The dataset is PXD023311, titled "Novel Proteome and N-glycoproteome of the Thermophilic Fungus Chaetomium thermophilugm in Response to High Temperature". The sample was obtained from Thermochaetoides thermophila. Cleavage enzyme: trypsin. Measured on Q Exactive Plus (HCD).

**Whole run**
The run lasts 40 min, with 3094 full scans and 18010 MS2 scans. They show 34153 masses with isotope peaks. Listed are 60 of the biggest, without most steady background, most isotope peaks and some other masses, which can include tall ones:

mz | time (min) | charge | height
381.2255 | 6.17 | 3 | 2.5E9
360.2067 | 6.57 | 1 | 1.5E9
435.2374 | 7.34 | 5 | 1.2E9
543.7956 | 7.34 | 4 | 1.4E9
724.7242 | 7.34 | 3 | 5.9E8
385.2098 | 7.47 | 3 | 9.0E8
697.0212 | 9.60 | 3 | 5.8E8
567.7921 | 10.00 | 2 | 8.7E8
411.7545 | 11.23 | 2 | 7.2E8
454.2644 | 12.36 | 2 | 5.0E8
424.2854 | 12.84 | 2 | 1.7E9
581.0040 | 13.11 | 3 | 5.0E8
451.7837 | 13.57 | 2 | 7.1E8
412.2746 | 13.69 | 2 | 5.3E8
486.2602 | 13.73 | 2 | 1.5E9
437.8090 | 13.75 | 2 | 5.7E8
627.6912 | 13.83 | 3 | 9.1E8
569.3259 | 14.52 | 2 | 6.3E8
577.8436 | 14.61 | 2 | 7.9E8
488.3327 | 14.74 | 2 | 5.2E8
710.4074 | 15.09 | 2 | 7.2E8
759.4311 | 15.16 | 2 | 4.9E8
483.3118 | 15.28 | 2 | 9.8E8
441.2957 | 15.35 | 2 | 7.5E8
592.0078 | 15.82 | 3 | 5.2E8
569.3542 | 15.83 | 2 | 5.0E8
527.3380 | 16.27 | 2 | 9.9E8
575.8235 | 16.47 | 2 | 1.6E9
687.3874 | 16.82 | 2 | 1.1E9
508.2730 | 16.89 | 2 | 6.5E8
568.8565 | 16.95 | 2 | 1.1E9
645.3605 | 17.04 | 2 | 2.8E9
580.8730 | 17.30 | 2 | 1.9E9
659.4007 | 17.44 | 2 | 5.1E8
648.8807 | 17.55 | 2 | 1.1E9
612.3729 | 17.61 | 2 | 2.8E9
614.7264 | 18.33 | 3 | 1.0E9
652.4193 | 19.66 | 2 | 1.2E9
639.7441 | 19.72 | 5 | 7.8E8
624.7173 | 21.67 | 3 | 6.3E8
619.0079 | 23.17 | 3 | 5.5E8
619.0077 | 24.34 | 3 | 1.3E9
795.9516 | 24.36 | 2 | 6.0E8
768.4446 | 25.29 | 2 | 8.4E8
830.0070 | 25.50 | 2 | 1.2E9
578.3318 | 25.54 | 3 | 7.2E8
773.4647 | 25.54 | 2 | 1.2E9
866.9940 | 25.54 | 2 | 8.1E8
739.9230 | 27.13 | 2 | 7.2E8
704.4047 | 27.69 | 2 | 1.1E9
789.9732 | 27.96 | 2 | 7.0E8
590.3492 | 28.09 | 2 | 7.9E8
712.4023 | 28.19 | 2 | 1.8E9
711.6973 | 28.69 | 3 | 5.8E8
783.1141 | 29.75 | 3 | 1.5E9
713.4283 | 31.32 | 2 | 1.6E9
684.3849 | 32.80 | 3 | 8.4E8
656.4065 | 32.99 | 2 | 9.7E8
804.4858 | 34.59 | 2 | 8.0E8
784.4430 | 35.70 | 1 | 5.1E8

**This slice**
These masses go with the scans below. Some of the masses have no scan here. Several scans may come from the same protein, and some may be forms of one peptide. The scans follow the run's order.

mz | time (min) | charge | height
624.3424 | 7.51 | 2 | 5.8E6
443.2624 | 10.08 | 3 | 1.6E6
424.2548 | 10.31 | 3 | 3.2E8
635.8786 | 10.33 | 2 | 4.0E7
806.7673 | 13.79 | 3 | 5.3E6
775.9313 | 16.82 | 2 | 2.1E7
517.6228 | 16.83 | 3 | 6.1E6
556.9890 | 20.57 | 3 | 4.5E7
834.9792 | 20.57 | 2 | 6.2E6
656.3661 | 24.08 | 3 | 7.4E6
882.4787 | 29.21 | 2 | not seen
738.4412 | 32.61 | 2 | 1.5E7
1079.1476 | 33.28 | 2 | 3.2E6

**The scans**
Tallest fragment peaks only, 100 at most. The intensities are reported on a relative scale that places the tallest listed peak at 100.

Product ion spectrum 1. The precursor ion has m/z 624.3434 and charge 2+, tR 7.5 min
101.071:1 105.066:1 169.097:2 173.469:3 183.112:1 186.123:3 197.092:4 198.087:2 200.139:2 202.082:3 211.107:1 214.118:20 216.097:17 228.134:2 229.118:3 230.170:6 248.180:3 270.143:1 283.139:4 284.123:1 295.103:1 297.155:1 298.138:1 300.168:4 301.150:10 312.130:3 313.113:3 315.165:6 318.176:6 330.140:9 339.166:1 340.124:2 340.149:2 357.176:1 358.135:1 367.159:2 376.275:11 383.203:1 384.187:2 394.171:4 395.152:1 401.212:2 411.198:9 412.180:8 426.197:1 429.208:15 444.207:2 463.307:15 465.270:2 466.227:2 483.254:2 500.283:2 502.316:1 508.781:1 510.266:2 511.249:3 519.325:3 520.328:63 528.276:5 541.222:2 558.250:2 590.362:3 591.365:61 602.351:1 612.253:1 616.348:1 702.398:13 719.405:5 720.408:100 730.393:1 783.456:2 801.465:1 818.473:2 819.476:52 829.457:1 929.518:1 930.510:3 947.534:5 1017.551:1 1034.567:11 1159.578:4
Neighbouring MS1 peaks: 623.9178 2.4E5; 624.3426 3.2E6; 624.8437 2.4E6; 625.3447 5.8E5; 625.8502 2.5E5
First choice: VNSQVEAGSK(tmt) (prob. 99%)
From: Mitochondrial outer membrane protein porin (CTHT_0063120, G0SEB1, Chaetomium thermophilum)
Annotated peaks: 720.408 = y5 | 520.328 = y3 | 591.365 = y4 | 819.476 = y6 | 214.118 = b2 | 216.097 = internal-SQ | 429.208 = b4 | 463.307 = y2 | 702.398 = y5-H2O | 1034.567 = y8 | 376.275 = y1 | 301.150 = b3 | 411.198 = b4-H2O | 330.140 = internal-NSQ | 412.180 = b4-NH3 | 315.165 = internal-SQV | 230.170 = intact tag | 947.534 = y7 | 528.276 = b5 | 283.139 = b3-H2O | 197.092 = b2-NH3 | 312.130 = internal-NSQ-H2O | 511.249 = b5-NH3 | 930.510 = y7-NH3 | 202.082 = internal-NS | 229.118 = internal-VE | 186.123 = a2 | 500.283 = a5 | 200.139 = internal-QV-CO | 228.134 = internal-QV | 465.270 = y7-H2O++ | 198.087 = internal-SQ-H2O | 444.207 = internal-SQVE | 510.266 = b5-H2O | 401.212 = a4 | 284.123 = b3-NH3 | 211.107 = internal-VE-H2O | 357.176 = internal-QVE | 101.071 = imm. Q | 502.316 = y3-H2O | 801.465 = y6-H2O | 297.155 = internal-SQV-H2O | 508.781 = y8-H2O++ | 929.518 = y7-H2O | 339.166 = internal-QVE-H2O

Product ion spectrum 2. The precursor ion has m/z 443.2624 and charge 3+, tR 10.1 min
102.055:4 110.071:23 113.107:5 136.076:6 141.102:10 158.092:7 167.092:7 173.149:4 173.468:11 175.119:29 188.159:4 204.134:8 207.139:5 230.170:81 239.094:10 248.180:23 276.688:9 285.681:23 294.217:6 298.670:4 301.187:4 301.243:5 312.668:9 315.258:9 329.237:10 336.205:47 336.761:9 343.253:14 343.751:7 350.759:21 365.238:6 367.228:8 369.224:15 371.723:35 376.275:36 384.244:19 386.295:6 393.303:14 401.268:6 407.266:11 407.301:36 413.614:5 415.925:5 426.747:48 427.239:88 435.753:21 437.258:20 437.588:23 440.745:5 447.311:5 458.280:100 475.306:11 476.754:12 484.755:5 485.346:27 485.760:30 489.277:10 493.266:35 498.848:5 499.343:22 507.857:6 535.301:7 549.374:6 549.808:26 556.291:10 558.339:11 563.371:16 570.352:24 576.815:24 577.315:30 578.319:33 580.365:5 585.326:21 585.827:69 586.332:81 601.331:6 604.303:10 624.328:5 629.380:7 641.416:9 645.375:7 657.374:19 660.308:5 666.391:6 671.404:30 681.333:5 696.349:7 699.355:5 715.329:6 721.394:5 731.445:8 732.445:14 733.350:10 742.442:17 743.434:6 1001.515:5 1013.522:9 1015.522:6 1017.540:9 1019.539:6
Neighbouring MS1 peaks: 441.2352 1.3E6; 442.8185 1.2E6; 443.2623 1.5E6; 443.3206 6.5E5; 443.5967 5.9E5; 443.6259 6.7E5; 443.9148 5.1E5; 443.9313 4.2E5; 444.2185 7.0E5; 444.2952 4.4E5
First choice: (tmt)-LDQATH(cam)K(tmt) (prob. 90%)
From: Mitochondrial outer membrane protein porin (CTHT_0063120, G0SEB1, Chaetomium thermophilum)
Annotated peaks: 458.280 = b2 | 427.239 = y5-NH3++ | 230.170 = intact tag | 586.332 = b3 | 426.747 = y5-H2O++ | 336.205 = y3++ | 376.275 = y1 | 493.266 = y6++ | 371.723 = y4++ | 671.404 = y3 | 570.352 = y2 | 285.681 = y2++ | 110.071 = imm. H | 437.588 = parent-NH3+++ | 435.753 = y5++ | 437.258 = parent-H2O+++ | 657.374 = b4 | 742.442 = y4 | 343.253 = b1 | 476.754 = b6++ | 558.339 = a3 | 315.258 = a1 | 629.380 = a4 | 484.755 = y6-NH3++

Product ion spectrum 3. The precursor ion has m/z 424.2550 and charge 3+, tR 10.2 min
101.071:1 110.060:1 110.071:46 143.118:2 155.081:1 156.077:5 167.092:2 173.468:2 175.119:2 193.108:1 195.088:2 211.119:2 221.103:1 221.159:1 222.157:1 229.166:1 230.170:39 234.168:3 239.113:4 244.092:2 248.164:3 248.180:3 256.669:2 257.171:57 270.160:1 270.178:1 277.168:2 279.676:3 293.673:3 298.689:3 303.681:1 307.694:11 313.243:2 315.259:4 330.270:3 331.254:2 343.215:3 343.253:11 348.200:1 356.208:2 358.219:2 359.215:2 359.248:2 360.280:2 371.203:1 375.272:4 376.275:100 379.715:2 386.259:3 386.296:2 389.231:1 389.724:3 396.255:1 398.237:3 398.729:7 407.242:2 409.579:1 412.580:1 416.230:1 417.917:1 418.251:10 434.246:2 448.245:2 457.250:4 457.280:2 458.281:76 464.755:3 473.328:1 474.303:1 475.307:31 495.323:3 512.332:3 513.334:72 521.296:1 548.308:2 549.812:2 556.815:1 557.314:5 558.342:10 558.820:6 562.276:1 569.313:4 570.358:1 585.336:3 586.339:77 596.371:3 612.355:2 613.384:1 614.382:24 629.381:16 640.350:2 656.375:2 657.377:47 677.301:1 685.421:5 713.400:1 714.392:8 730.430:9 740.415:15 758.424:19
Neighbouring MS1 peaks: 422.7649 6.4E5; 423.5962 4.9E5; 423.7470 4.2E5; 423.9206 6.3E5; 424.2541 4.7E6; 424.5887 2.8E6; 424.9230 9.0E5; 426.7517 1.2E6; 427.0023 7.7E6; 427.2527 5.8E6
Compared with scan 2, this peptide measures about 57.02 Da lighter. The peaks in common include that scan's b1, b2, b3, b4 and y1. Moved by the same mass, divided by the ion's charge: that scan's b6++ to 448.245, y2 to 513.334, y2++ to 257.171, y3 to 614.382, y3++ to 307.694.
First choice: (tmt)-LDQATHK(tmt) (prob. 99%)
From: Mitochondrial outer membrane protein porin (CTHT_0063120, G0SEB1, Chaetomium thermophilum)
Annotated peaks: 376.275 = y1 | 586.339 = b3 | 458.281 = b2 | 513.334 = y2 | 257.171 = y2++ | 657.377 = b4 | 110.071 = imm. H | 230.170 = intact tag | 614.382 = y3 | 758.424 = b5 | 629.381 = a4 | 740.415 = b5-H2O | 307.694 = y3++ | 343.253 = b1 | 558.342 = a3 | 418.251 = parent-H2O+++ | 730.430 = a5 | 398.729 = y5-NH3++ | 685.421 = y4 | 315.259 = a1 | 239.113 = internal-TH | 569.313 = b3-NH3 | 398.237 = y5-H2O++ | 596.371 = y3-H2O | 464.755 = y6++ | 343.215 = y4++ | 298.689 = y3-H2O++ | 495.323 = y2-H2O | 211.119 = internal-TH-CO | 640.350 = b4-NH3 | 359.248 = y1-NH3 | 244.092 = internal-DQ | 407.242 = y5++ | 448.245 = b6++ | 101.071 = imm. Q | 221.103 = internal-TH-H2O

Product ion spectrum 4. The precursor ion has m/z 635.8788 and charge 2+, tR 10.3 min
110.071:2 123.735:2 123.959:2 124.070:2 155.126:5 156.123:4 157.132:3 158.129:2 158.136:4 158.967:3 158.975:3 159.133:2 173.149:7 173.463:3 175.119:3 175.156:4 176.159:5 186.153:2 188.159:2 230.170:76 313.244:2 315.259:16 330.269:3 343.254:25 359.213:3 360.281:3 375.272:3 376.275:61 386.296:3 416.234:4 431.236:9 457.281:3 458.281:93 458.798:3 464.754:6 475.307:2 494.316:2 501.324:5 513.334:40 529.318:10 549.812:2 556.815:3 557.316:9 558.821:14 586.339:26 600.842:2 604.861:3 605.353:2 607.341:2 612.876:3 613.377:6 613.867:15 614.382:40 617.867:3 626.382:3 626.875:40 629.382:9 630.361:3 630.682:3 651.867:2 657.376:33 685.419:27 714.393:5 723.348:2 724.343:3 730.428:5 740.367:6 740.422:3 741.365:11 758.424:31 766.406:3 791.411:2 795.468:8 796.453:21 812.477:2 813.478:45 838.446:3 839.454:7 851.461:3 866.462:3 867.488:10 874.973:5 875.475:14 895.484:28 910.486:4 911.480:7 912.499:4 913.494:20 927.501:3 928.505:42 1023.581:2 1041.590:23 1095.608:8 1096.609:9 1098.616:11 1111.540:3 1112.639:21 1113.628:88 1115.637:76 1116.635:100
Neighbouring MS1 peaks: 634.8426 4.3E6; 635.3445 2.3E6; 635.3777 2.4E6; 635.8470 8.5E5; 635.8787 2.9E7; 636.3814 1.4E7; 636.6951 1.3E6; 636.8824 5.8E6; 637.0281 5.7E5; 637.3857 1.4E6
The same neutral mass as scan 3, in a different charge state and at about the same time. Recurring here: scan 3's b3, b4, b5, y1, y2, y3, y4 and y6++.
First choice: (tmt)-LDQATHK(tmt) (prob. 99%)
From: Mitochondrial outer membrane protein porin (CTHT_0063120, G0SEB1, Chaetomium thermophilum)
Annotated peaks: 458.281 = b2 | 230.170 = intact tag | 376.275 = y1 | 813.478 = y5 | 928.505 = y6 | 614.382 = y3 | 626.875 = parent-H2O++ | 513.334 = y2 | 657.376 = b4 | 758.424 = b5 | 895.484 = b6 | 685.419 = y4 | 586.339 = b3 | 343.254 = b1 | 796.453 = y5-NH3 | 315.259 = a1 | 867.488 = a6 | 629.382 = a4 | 795.468 = y5-H2O | 911.480 = y6-NH3 | 464.754 = y6++ | 730.428 = a5 | 910.486 = y6-H2O | 110.071 = imm. H
Apparently also in the isolation window: (tmt)-EGIPPDQQR (2+), giving 175.119 = y1 | 416.234 = b2 | 431.236 = y3 | 529.318 = b3 | 740.367 = y6 | 838.446 = b6

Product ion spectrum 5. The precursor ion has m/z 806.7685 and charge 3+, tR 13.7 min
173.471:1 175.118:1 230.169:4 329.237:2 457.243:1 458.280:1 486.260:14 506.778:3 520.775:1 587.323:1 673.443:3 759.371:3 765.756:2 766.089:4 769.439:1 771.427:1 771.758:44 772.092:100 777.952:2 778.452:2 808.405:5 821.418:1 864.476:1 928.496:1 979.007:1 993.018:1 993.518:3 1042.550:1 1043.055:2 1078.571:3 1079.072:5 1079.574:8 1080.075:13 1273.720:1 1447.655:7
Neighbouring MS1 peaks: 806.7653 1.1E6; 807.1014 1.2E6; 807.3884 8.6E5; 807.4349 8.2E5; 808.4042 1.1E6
First choice: unknown

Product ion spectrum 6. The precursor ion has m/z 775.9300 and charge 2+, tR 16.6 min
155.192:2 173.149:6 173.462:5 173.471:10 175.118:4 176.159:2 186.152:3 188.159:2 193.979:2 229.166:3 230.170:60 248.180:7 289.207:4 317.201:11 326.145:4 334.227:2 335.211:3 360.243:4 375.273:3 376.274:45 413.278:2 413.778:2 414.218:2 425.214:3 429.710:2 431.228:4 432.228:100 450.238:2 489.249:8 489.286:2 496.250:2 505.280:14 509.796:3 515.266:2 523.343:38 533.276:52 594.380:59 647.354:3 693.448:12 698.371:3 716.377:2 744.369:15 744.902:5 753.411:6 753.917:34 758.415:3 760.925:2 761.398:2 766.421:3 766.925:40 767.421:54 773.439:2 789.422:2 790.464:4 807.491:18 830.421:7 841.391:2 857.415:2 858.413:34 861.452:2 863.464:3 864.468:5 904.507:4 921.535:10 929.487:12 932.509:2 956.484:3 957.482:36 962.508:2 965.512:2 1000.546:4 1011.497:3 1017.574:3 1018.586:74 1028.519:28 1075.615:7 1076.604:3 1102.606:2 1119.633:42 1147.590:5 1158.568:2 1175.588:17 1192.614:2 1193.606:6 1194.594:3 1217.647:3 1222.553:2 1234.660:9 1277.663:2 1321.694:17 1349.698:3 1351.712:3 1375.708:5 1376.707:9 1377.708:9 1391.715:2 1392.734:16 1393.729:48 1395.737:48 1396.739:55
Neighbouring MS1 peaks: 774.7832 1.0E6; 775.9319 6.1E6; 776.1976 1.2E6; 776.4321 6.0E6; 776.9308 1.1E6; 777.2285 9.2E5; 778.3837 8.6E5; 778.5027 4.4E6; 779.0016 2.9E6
First choice: (tmt)-SN(deam)TPNNVAFK(tmt) (prob. 99%)
From: Mitochondrial outer membrane protein porin (CTHT_0063120, G0SEB1, Chaetomium thermophilum)
Annotated peaks: 432.228 = b2 | 1018.586 = y7 | 230.170 = intact tag | 594.380 = y3 | 767.421 = parent-NH3++ | 533.276 = b3 | 376.274 = y1 | 1119.633 = y8 | 766.925 = parent-H2O++ | 523.343 = y2 | 957.482 = b7 | 858.413 = b6 | 1028.519 = b8 | 807.491 = y5 | 1175.588 = b9 | 744.369 = b5 | 505.280 = a3 | 693.448 = y4 | 929.487 = a7 | 317.201 = b1 | 921.535 = y6 | 1234.660 = y9 | 830.421 = a6 | 1147.590 = a9 | 289.207 = a1 | 326.145 = internal-PNN | 904.507 = y6-NH3 | 790.464 = y5-NH3 | 1011.497 = b8-NH3 | 425.214 = internal-PNNV | 509.796 = y7++ | 716.377 = a5 | 1158.568 = b9-NH3 | 515.266 = b3-H2O | 496.250 = internal-PNNVA | 841.391 = b6-NH3 | 1102.606 = y8-NH3 | 414.218 = b2-H2O

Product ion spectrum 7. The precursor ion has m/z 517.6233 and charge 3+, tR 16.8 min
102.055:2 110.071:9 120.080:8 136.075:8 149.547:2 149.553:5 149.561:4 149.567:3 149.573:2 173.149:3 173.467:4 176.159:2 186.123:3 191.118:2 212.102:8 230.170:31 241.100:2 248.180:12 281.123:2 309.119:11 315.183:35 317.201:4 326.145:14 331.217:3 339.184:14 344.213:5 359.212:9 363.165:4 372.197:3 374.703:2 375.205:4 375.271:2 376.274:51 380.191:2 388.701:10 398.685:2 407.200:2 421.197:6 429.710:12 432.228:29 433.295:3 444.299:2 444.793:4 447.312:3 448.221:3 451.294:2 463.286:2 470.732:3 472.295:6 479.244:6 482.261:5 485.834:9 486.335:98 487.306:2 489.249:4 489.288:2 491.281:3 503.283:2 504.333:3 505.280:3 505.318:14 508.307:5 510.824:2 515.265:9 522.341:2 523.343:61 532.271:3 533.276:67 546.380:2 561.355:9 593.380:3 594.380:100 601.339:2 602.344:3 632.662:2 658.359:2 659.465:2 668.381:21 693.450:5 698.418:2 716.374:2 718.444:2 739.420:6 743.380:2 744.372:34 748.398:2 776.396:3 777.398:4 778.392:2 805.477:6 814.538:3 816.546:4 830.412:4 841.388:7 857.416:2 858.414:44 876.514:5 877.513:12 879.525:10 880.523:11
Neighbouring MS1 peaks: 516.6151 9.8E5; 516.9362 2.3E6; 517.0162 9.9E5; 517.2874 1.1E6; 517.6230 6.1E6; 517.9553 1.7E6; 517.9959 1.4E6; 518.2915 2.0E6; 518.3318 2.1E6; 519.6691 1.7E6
The same neutral mass as scan 6, at another charge and at about the same time. The peaks in common include that scan's b2, b3, b5, b6, y1, y2, y3 and y4.
First choice: (tmt)-SN(deam)TPNNVAFK(tmt) (prob. 99%)
From: Mitochondrial outer membrane protein porin (CTHT_0063120, G0SEB1, Chaetomium thermophilum)
Annotated peaks: 594.380 = y3 | 533.276 = b3 | 523.343 = y2 | 376.274 = y1 | 858.414 = b6 | 744.372 = b5 | 230.170 = intact tag | 432.228 = b2 | 326.145 = internal-PNN | 515.265 = b3-H2O | 212.102 = internal-PN | 120.080 = imm. F | 841.388 = b6-NH3 | 693.450 = y4 | 317.201 = b1 | 505.280 = a3 | 716.374 = a5

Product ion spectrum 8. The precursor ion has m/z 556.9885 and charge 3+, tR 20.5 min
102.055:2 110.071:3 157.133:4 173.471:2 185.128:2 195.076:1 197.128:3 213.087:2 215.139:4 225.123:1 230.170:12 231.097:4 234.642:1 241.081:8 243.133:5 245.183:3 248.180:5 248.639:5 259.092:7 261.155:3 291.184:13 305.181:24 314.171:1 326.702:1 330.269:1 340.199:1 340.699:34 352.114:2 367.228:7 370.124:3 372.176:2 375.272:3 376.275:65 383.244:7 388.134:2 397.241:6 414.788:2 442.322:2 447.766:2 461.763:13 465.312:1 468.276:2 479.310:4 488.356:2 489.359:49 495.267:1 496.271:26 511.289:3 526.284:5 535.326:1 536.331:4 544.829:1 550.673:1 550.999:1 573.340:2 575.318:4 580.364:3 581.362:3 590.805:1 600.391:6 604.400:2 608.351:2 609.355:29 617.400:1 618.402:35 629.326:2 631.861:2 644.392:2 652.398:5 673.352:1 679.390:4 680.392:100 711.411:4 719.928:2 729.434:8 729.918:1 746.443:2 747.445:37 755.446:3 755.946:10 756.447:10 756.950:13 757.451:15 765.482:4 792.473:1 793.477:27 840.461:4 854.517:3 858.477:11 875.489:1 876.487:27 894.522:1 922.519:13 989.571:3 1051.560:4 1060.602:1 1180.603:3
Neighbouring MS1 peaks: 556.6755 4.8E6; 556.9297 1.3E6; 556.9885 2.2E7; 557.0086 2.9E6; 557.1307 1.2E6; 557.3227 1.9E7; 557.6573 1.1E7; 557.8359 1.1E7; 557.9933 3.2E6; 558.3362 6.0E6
First choice: (tmt)-HELAIEEELK(tmt) (prob. 99%)
From: Prefoldin subunit 4 (CTHT_0006460, G0RYF0, Chaetomium thermophilum)
Annotated peaks: 680.392 = b4 | 376.275 = y1 | 489.359 = y2 | 747.445 = y4 | 618.402 = y3 | 340.699 = b4++ | 609.355 = b3 | 876.487 = y5 | 793.477 = b5 | 496.271 = b2 | 305.181 = b3++ | 461.763 = b6++ | 922.519 = b6 | 230.170 = intact tag | 858.477 = y5-H2O | 729.434 = y4-H2O | 241.081 = internal-EE-H2O | 259.092 = internal-EE | 367.228 = b1 | 600.391 = y3-H2O | 397.241 = b5++ | 248.639 = b2++ | 243.133 = internal-EL | 526.284 = b7++ | 652.398 = a4 | 1051.560 = b7 | 157.133 = internal-LA-CO | 215.139 = internal-EL-CO | 765.482 = a5 | 231.097 = internal-EE-CO | 1180.603 = b8 | 370.124 = internal-EEE-H2O | 245.183 = y2++ | 581.362 = a3 | 989.571 = y6 | 110.071 = imm. H | 388.134 = internal-EEE | 185.128 = internal-LA | 372.176 = internal-IEE | 102.055 = imm. E | 468.276 = a2 | 590.805 = b8++ | 314.171 = internal-ELA | 225.123 = internal-EL-H2O | 894.522 = a6 | 1060.602 = y7

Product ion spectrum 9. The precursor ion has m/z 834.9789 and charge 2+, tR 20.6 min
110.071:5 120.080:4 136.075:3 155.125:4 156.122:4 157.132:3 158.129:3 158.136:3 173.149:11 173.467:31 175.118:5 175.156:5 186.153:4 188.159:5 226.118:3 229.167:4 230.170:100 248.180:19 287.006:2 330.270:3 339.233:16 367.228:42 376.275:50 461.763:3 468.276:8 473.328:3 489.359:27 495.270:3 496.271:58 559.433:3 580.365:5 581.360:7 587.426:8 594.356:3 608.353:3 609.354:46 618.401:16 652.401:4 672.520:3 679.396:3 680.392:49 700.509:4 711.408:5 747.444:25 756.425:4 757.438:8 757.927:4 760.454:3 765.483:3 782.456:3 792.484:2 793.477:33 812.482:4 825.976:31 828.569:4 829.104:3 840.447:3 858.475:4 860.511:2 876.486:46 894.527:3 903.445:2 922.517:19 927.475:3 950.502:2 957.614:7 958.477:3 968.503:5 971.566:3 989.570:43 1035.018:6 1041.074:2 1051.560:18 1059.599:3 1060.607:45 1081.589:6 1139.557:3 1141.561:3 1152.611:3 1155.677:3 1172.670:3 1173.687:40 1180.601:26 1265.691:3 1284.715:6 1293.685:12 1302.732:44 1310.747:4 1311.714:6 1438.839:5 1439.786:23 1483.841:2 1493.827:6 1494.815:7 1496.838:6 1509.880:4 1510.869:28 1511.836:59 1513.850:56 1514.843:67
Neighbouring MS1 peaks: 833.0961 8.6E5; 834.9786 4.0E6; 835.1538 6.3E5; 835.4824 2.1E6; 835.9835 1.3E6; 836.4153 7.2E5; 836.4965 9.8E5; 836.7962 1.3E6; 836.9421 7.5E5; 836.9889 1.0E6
Same neutral mass as scan 8, in a different charge state and at about the same time. Shared peaks include that scan's b8, y1, y2, y3, y4, y5, y6 and y7.
First choice: (tmt)-HELAIEEELK(tmt) (prob. 99%)
From: Prefoldin subunit 4 (CTHT_0006460, G0RYF0, Chaetomium thermophilum)
Annotated peaks: 230.170 = intact tag | 496.271 = b2 | 376.275 = y1 | 680.392 = b4 | 876.486 = y5 | 609.354 = b3 | 1060.607 = y7 | 1302.732 = y9 | 989.570 = y6 | 367.228 = b1 | 1173.687 = y8 | 793.477 = b5 | 825.976 = parent-H2O++ | 489.359 = y2 | 1180.601 = b8 | 747.444 = y4 | 922.517 = b6 | 1051.560 = b7 | 339.233 = a1 | 618.401 = y3 | 1293.685 = b9 | 468.276 = a2 | 581.360 = a3 | 1284.715 = y9-H2O | 110.071 = imm. H | 858.475 = y5-H2O | 652.401 = a4 | 894.527 = a6 | 765.483 = a5 | 1265.691 = a9 | 1155.677 = y8-H2O | 461.763 = b6++ | 1152.611 = a8 | 971.566 = y6-H2O

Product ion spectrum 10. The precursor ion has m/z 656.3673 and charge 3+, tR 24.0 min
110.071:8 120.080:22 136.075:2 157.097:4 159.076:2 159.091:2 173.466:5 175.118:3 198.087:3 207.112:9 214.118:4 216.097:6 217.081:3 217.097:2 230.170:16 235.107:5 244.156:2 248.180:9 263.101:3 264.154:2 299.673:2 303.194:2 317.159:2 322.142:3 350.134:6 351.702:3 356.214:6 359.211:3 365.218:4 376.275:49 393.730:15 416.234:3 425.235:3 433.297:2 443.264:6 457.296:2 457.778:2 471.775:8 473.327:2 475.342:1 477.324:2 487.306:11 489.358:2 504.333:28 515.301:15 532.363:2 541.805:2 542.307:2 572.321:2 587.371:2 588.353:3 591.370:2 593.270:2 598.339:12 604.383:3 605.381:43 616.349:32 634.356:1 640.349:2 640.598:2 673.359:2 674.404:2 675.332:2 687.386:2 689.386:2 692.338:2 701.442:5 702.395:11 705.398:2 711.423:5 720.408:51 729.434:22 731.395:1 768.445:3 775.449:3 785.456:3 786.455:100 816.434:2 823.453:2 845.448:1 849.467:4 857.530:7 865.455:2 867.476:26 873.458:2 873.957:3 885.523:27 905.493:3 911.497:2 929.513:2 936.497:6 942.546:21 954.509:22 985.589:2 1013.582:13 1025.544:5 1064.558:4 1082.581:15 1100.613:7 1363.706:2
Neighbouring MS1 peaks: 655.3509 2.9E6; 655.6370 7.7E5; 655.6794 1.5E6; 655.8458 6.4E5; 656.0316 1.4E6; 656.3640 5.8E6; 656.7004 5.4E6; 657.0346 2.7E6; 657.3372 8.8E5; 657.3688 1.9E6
First choice: (tmt)-EGVTLGVGASFDTQK(tmt) (prob. 99%)
From: Mitochondrial outer membrane protein porin (CTHT_0063120, G0SEB1, Chaetomium thermophilum)
Annotated peaks: 786.455 = b6 | 720.408 = y4 | 376.275 = y1 | 605.381 = y3 | 616.349 = b4 | 504.333 = y2 | 885.523 = b7 | 867.476 = y5 | 954.509 = y6 | 729.434 = b5 | 120.080 = imm. F | 942.546 = b8 | 230.170 = intact tag | 515.301 = b3 | 1013.582 = b9 | 598.339 = b4-H2O | 487.306 = a3 | 702.395 = y4-H2O | 207.112 = internal-SF-CO | 1100.613 = b10 | 857.530 = a7 | 350.134 = internal-SFD | 936.497 = y6-H2O | 216.097 = internal-GAS | 711.423 = b5-H2O | 1025.544 = y7 | 235.107 = internal-SF | 701.442 = a5 | 849.467 = y5-H2O | 157.097 = internal-GV | 214.118 = internal-GVG | 1064.558 = y8-H2O | 351.702 = y4-H2O++ | 217.081 = internal-DT | 588.353 = y3-NH3 | 263.101 = internal-FD | 768.445 = b6-H2O | 416.234 = b2 | 359.211 = b1 | 198.087 = internal-GAS-H2O | 425.235 = y5-H2O++ | 303.194 = y3++ | 244.156 = y2-NH3++ | 985.589 = a9 | 159.076 = internal-AS | 587.371 = y3-H2O | 217.097 = internal-SF-H2O

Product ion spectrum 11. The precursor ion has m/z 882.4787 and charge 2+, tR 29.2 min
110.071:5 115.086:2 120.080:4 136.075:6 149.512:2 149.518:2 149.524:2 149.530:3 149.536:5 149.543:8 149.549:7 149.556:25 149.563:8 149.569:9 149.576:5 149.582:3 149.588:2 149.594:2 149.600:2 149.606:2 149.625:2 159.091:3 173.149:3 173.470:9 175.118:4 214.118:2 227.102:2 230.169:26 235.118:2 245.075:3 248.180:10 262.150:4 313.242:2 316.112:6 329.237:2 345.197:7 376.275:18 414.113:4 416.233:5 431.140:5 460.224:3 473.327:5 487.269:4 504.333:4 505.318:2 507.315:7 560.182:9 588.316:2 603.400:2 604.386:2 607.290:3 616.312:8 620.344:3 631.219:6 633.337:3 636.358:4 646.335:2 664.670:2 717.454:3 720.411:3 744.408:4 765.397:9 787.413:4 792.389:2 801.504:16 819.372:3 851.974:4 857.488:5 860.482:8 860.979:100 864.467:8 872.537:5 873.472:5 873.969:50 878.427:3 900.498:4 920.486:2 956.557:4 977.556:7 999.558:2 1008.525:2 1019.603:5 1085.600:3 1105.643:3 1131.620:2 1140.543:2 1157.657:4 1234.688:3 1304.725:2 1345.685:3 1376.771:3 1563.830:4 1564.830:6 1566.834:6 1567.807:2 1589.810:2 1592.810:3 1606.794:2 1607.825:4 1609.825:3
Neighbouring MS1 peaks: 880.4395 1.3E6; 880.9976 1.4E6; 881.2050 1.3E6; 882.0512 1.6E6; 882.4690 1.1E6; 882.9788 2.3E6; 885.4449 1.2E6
First choice: (tmt)-DDFPDVLEVEK(tmt) (prob. 98%)
From: Importin N-terminal domain-containing protein (CTHT_0061850, G0SFF4, Chaetomium thermophilum)
Annotated peaks: 873.969 = parent-NH3++ | 230.169 = intact tag | 376.275 = y1 | 345.197 = b1 | 873.472 = parent-H2O++ | 1157.657 = y8 | 120.080 = imm. F | 819.372 = b5 | 460.224 = b2 | 607.290 = b3 | 505.318 = y2 | 604.386 = y3 | 1304.725 = y9

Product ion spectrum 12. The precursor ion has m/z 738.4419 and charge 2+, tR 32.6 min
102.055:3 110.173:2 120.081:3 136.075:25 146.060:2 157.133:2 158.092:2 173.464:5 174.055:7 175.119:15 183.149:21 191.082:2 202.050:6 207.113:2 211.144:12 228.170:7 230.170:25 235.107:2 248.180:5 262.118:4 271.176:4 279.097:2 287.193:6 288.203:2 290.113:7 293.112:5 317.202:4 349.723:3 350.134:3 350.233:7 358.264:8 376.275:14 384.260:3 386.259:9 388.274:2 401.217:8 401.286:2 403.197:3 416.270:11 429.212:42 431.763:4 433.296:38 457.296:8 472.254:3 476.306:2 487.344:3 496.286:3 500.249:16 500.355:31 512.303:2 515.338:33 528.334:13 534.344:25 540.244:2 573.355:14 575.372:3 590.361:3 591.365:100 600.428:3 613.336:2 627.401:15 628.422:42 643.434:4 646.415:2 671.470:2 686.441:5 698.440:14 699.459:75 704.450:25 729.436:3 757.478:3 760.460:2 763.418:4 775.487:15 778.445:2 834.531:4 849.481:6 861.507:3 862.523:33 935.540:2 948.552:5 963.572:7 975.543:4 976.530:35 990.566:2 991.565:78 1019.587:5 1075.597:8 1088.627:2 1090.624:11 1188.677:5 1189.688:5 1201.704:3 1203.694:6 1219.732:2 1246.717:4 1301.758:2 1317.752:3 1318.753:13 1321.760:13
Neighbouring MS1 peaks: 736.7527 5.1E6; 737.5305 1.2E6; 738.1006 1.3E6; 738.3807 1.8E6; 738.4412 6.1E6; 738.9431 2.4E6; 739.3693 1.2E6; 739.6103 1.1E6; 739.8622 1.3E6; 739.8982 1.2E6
First choice: (tmt)-GVAAVAYN(deam)VLLR (prob. 99%)
From: Mitochondrial outer membrane protein porin (CTHT_0063120, G0SEB1, Chaetomium thermophilum)
Annotated peaks: 976.530 = b8 | 500.355 = y4 | 230.170 = intact tag | 136.075 = imm. Y | 175.119 = y1 | 627.401 = b5 | 698.440 = b6 | 528.334 = b4 | 1090.624 = y10 | 386.259 = b2 | 457.296 = b3 | 1075.597 = b9 | 358.264 = a2 | 849.481 = y7 | 287.193 = b1 | 1019.587 = y9 | 1189.688 = y11 | 948.552 = y8 | 1188.677 = b10 | 271.176 = y2-NH3 | 861.507 = b7 | 350.134 = internal-AYN(deam) | 729.436 = parent-H2O++ | 384.260 = y3-NH3 | 778.445 = y6 | 158.092 = y1-NH3 | 1301.758 = b11 | 288.203 = y2 | 401.286 = y3

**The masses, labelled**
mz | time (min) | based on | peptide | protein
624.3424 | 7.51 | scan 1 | VNSQVEAGSK(tmt) | Mitochondrial outer membrane protein porin (G0SEB1)
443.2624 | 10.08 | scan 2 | (tmt)-LDQATH(cam)K(tmt) | Mitochondrial outer membrane protein porin (G0SEB1)
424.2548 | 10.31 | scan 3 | (tmt)-LDQATHK(tmt) | Mitochondrial outer membrane protein porin (G0SEB1)
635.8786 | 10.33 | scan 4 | (tmt)-LDQATHK(tmt) | Mitochondrial outer membrane protein porin (G0SEB1)
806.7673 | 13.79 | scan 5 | unknown | -
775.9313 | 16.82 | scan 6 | (tmt)-SN(deam)TPNNVAFK(tmt) | Mitochondrial outer membrane protein porin (G0SEB1)
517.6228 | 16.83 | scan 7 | (tmt)-SN(deam)TPNNVAFK(tmt) | Mitochondrial outer membrane protein porin (G0SEB1)
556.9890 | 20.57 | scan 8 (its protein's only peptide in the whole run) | (tmt)-HELAIEEELK(tmt) | Prefoldin subunit 4 (G0RYF0) (rests on one peptide)
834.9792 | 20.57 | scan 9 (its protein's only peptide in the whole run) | (tmt)-HELAIEEELK(tmt) | Prefoldin subunit 4 (G0RYF0) (rests on one peptide)
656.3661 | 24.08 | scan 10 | (tmt)-EGVTLGVGASFDTQK(tmt) | Mitochondrial outer membrane protein porin (G0SEB1)
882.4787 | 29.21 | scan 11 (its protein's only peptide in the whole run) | (tmt)-DDFPDVLEVEK(tmt) | Importin N-terminal domain-containing protein (G0SFF4) (rests on one peptide)
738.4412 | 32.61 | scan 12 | (tmt)-GVAAVAYN(deam)VLLR | Mitochondrial outer membrane protein porin (G0SEB1)
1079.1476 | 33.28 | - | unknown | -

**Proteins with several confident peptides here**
- Scans 1, 2, 3, 4, 6, 7, 10 and 12: 5 peptides of Mitochondrial outer membrane protein porin (CTHT_0063120, G0SEB1, Chaetomium thermophilum). These scans cover residues 33-42, 197-206 and 241-274 of its 283 residues.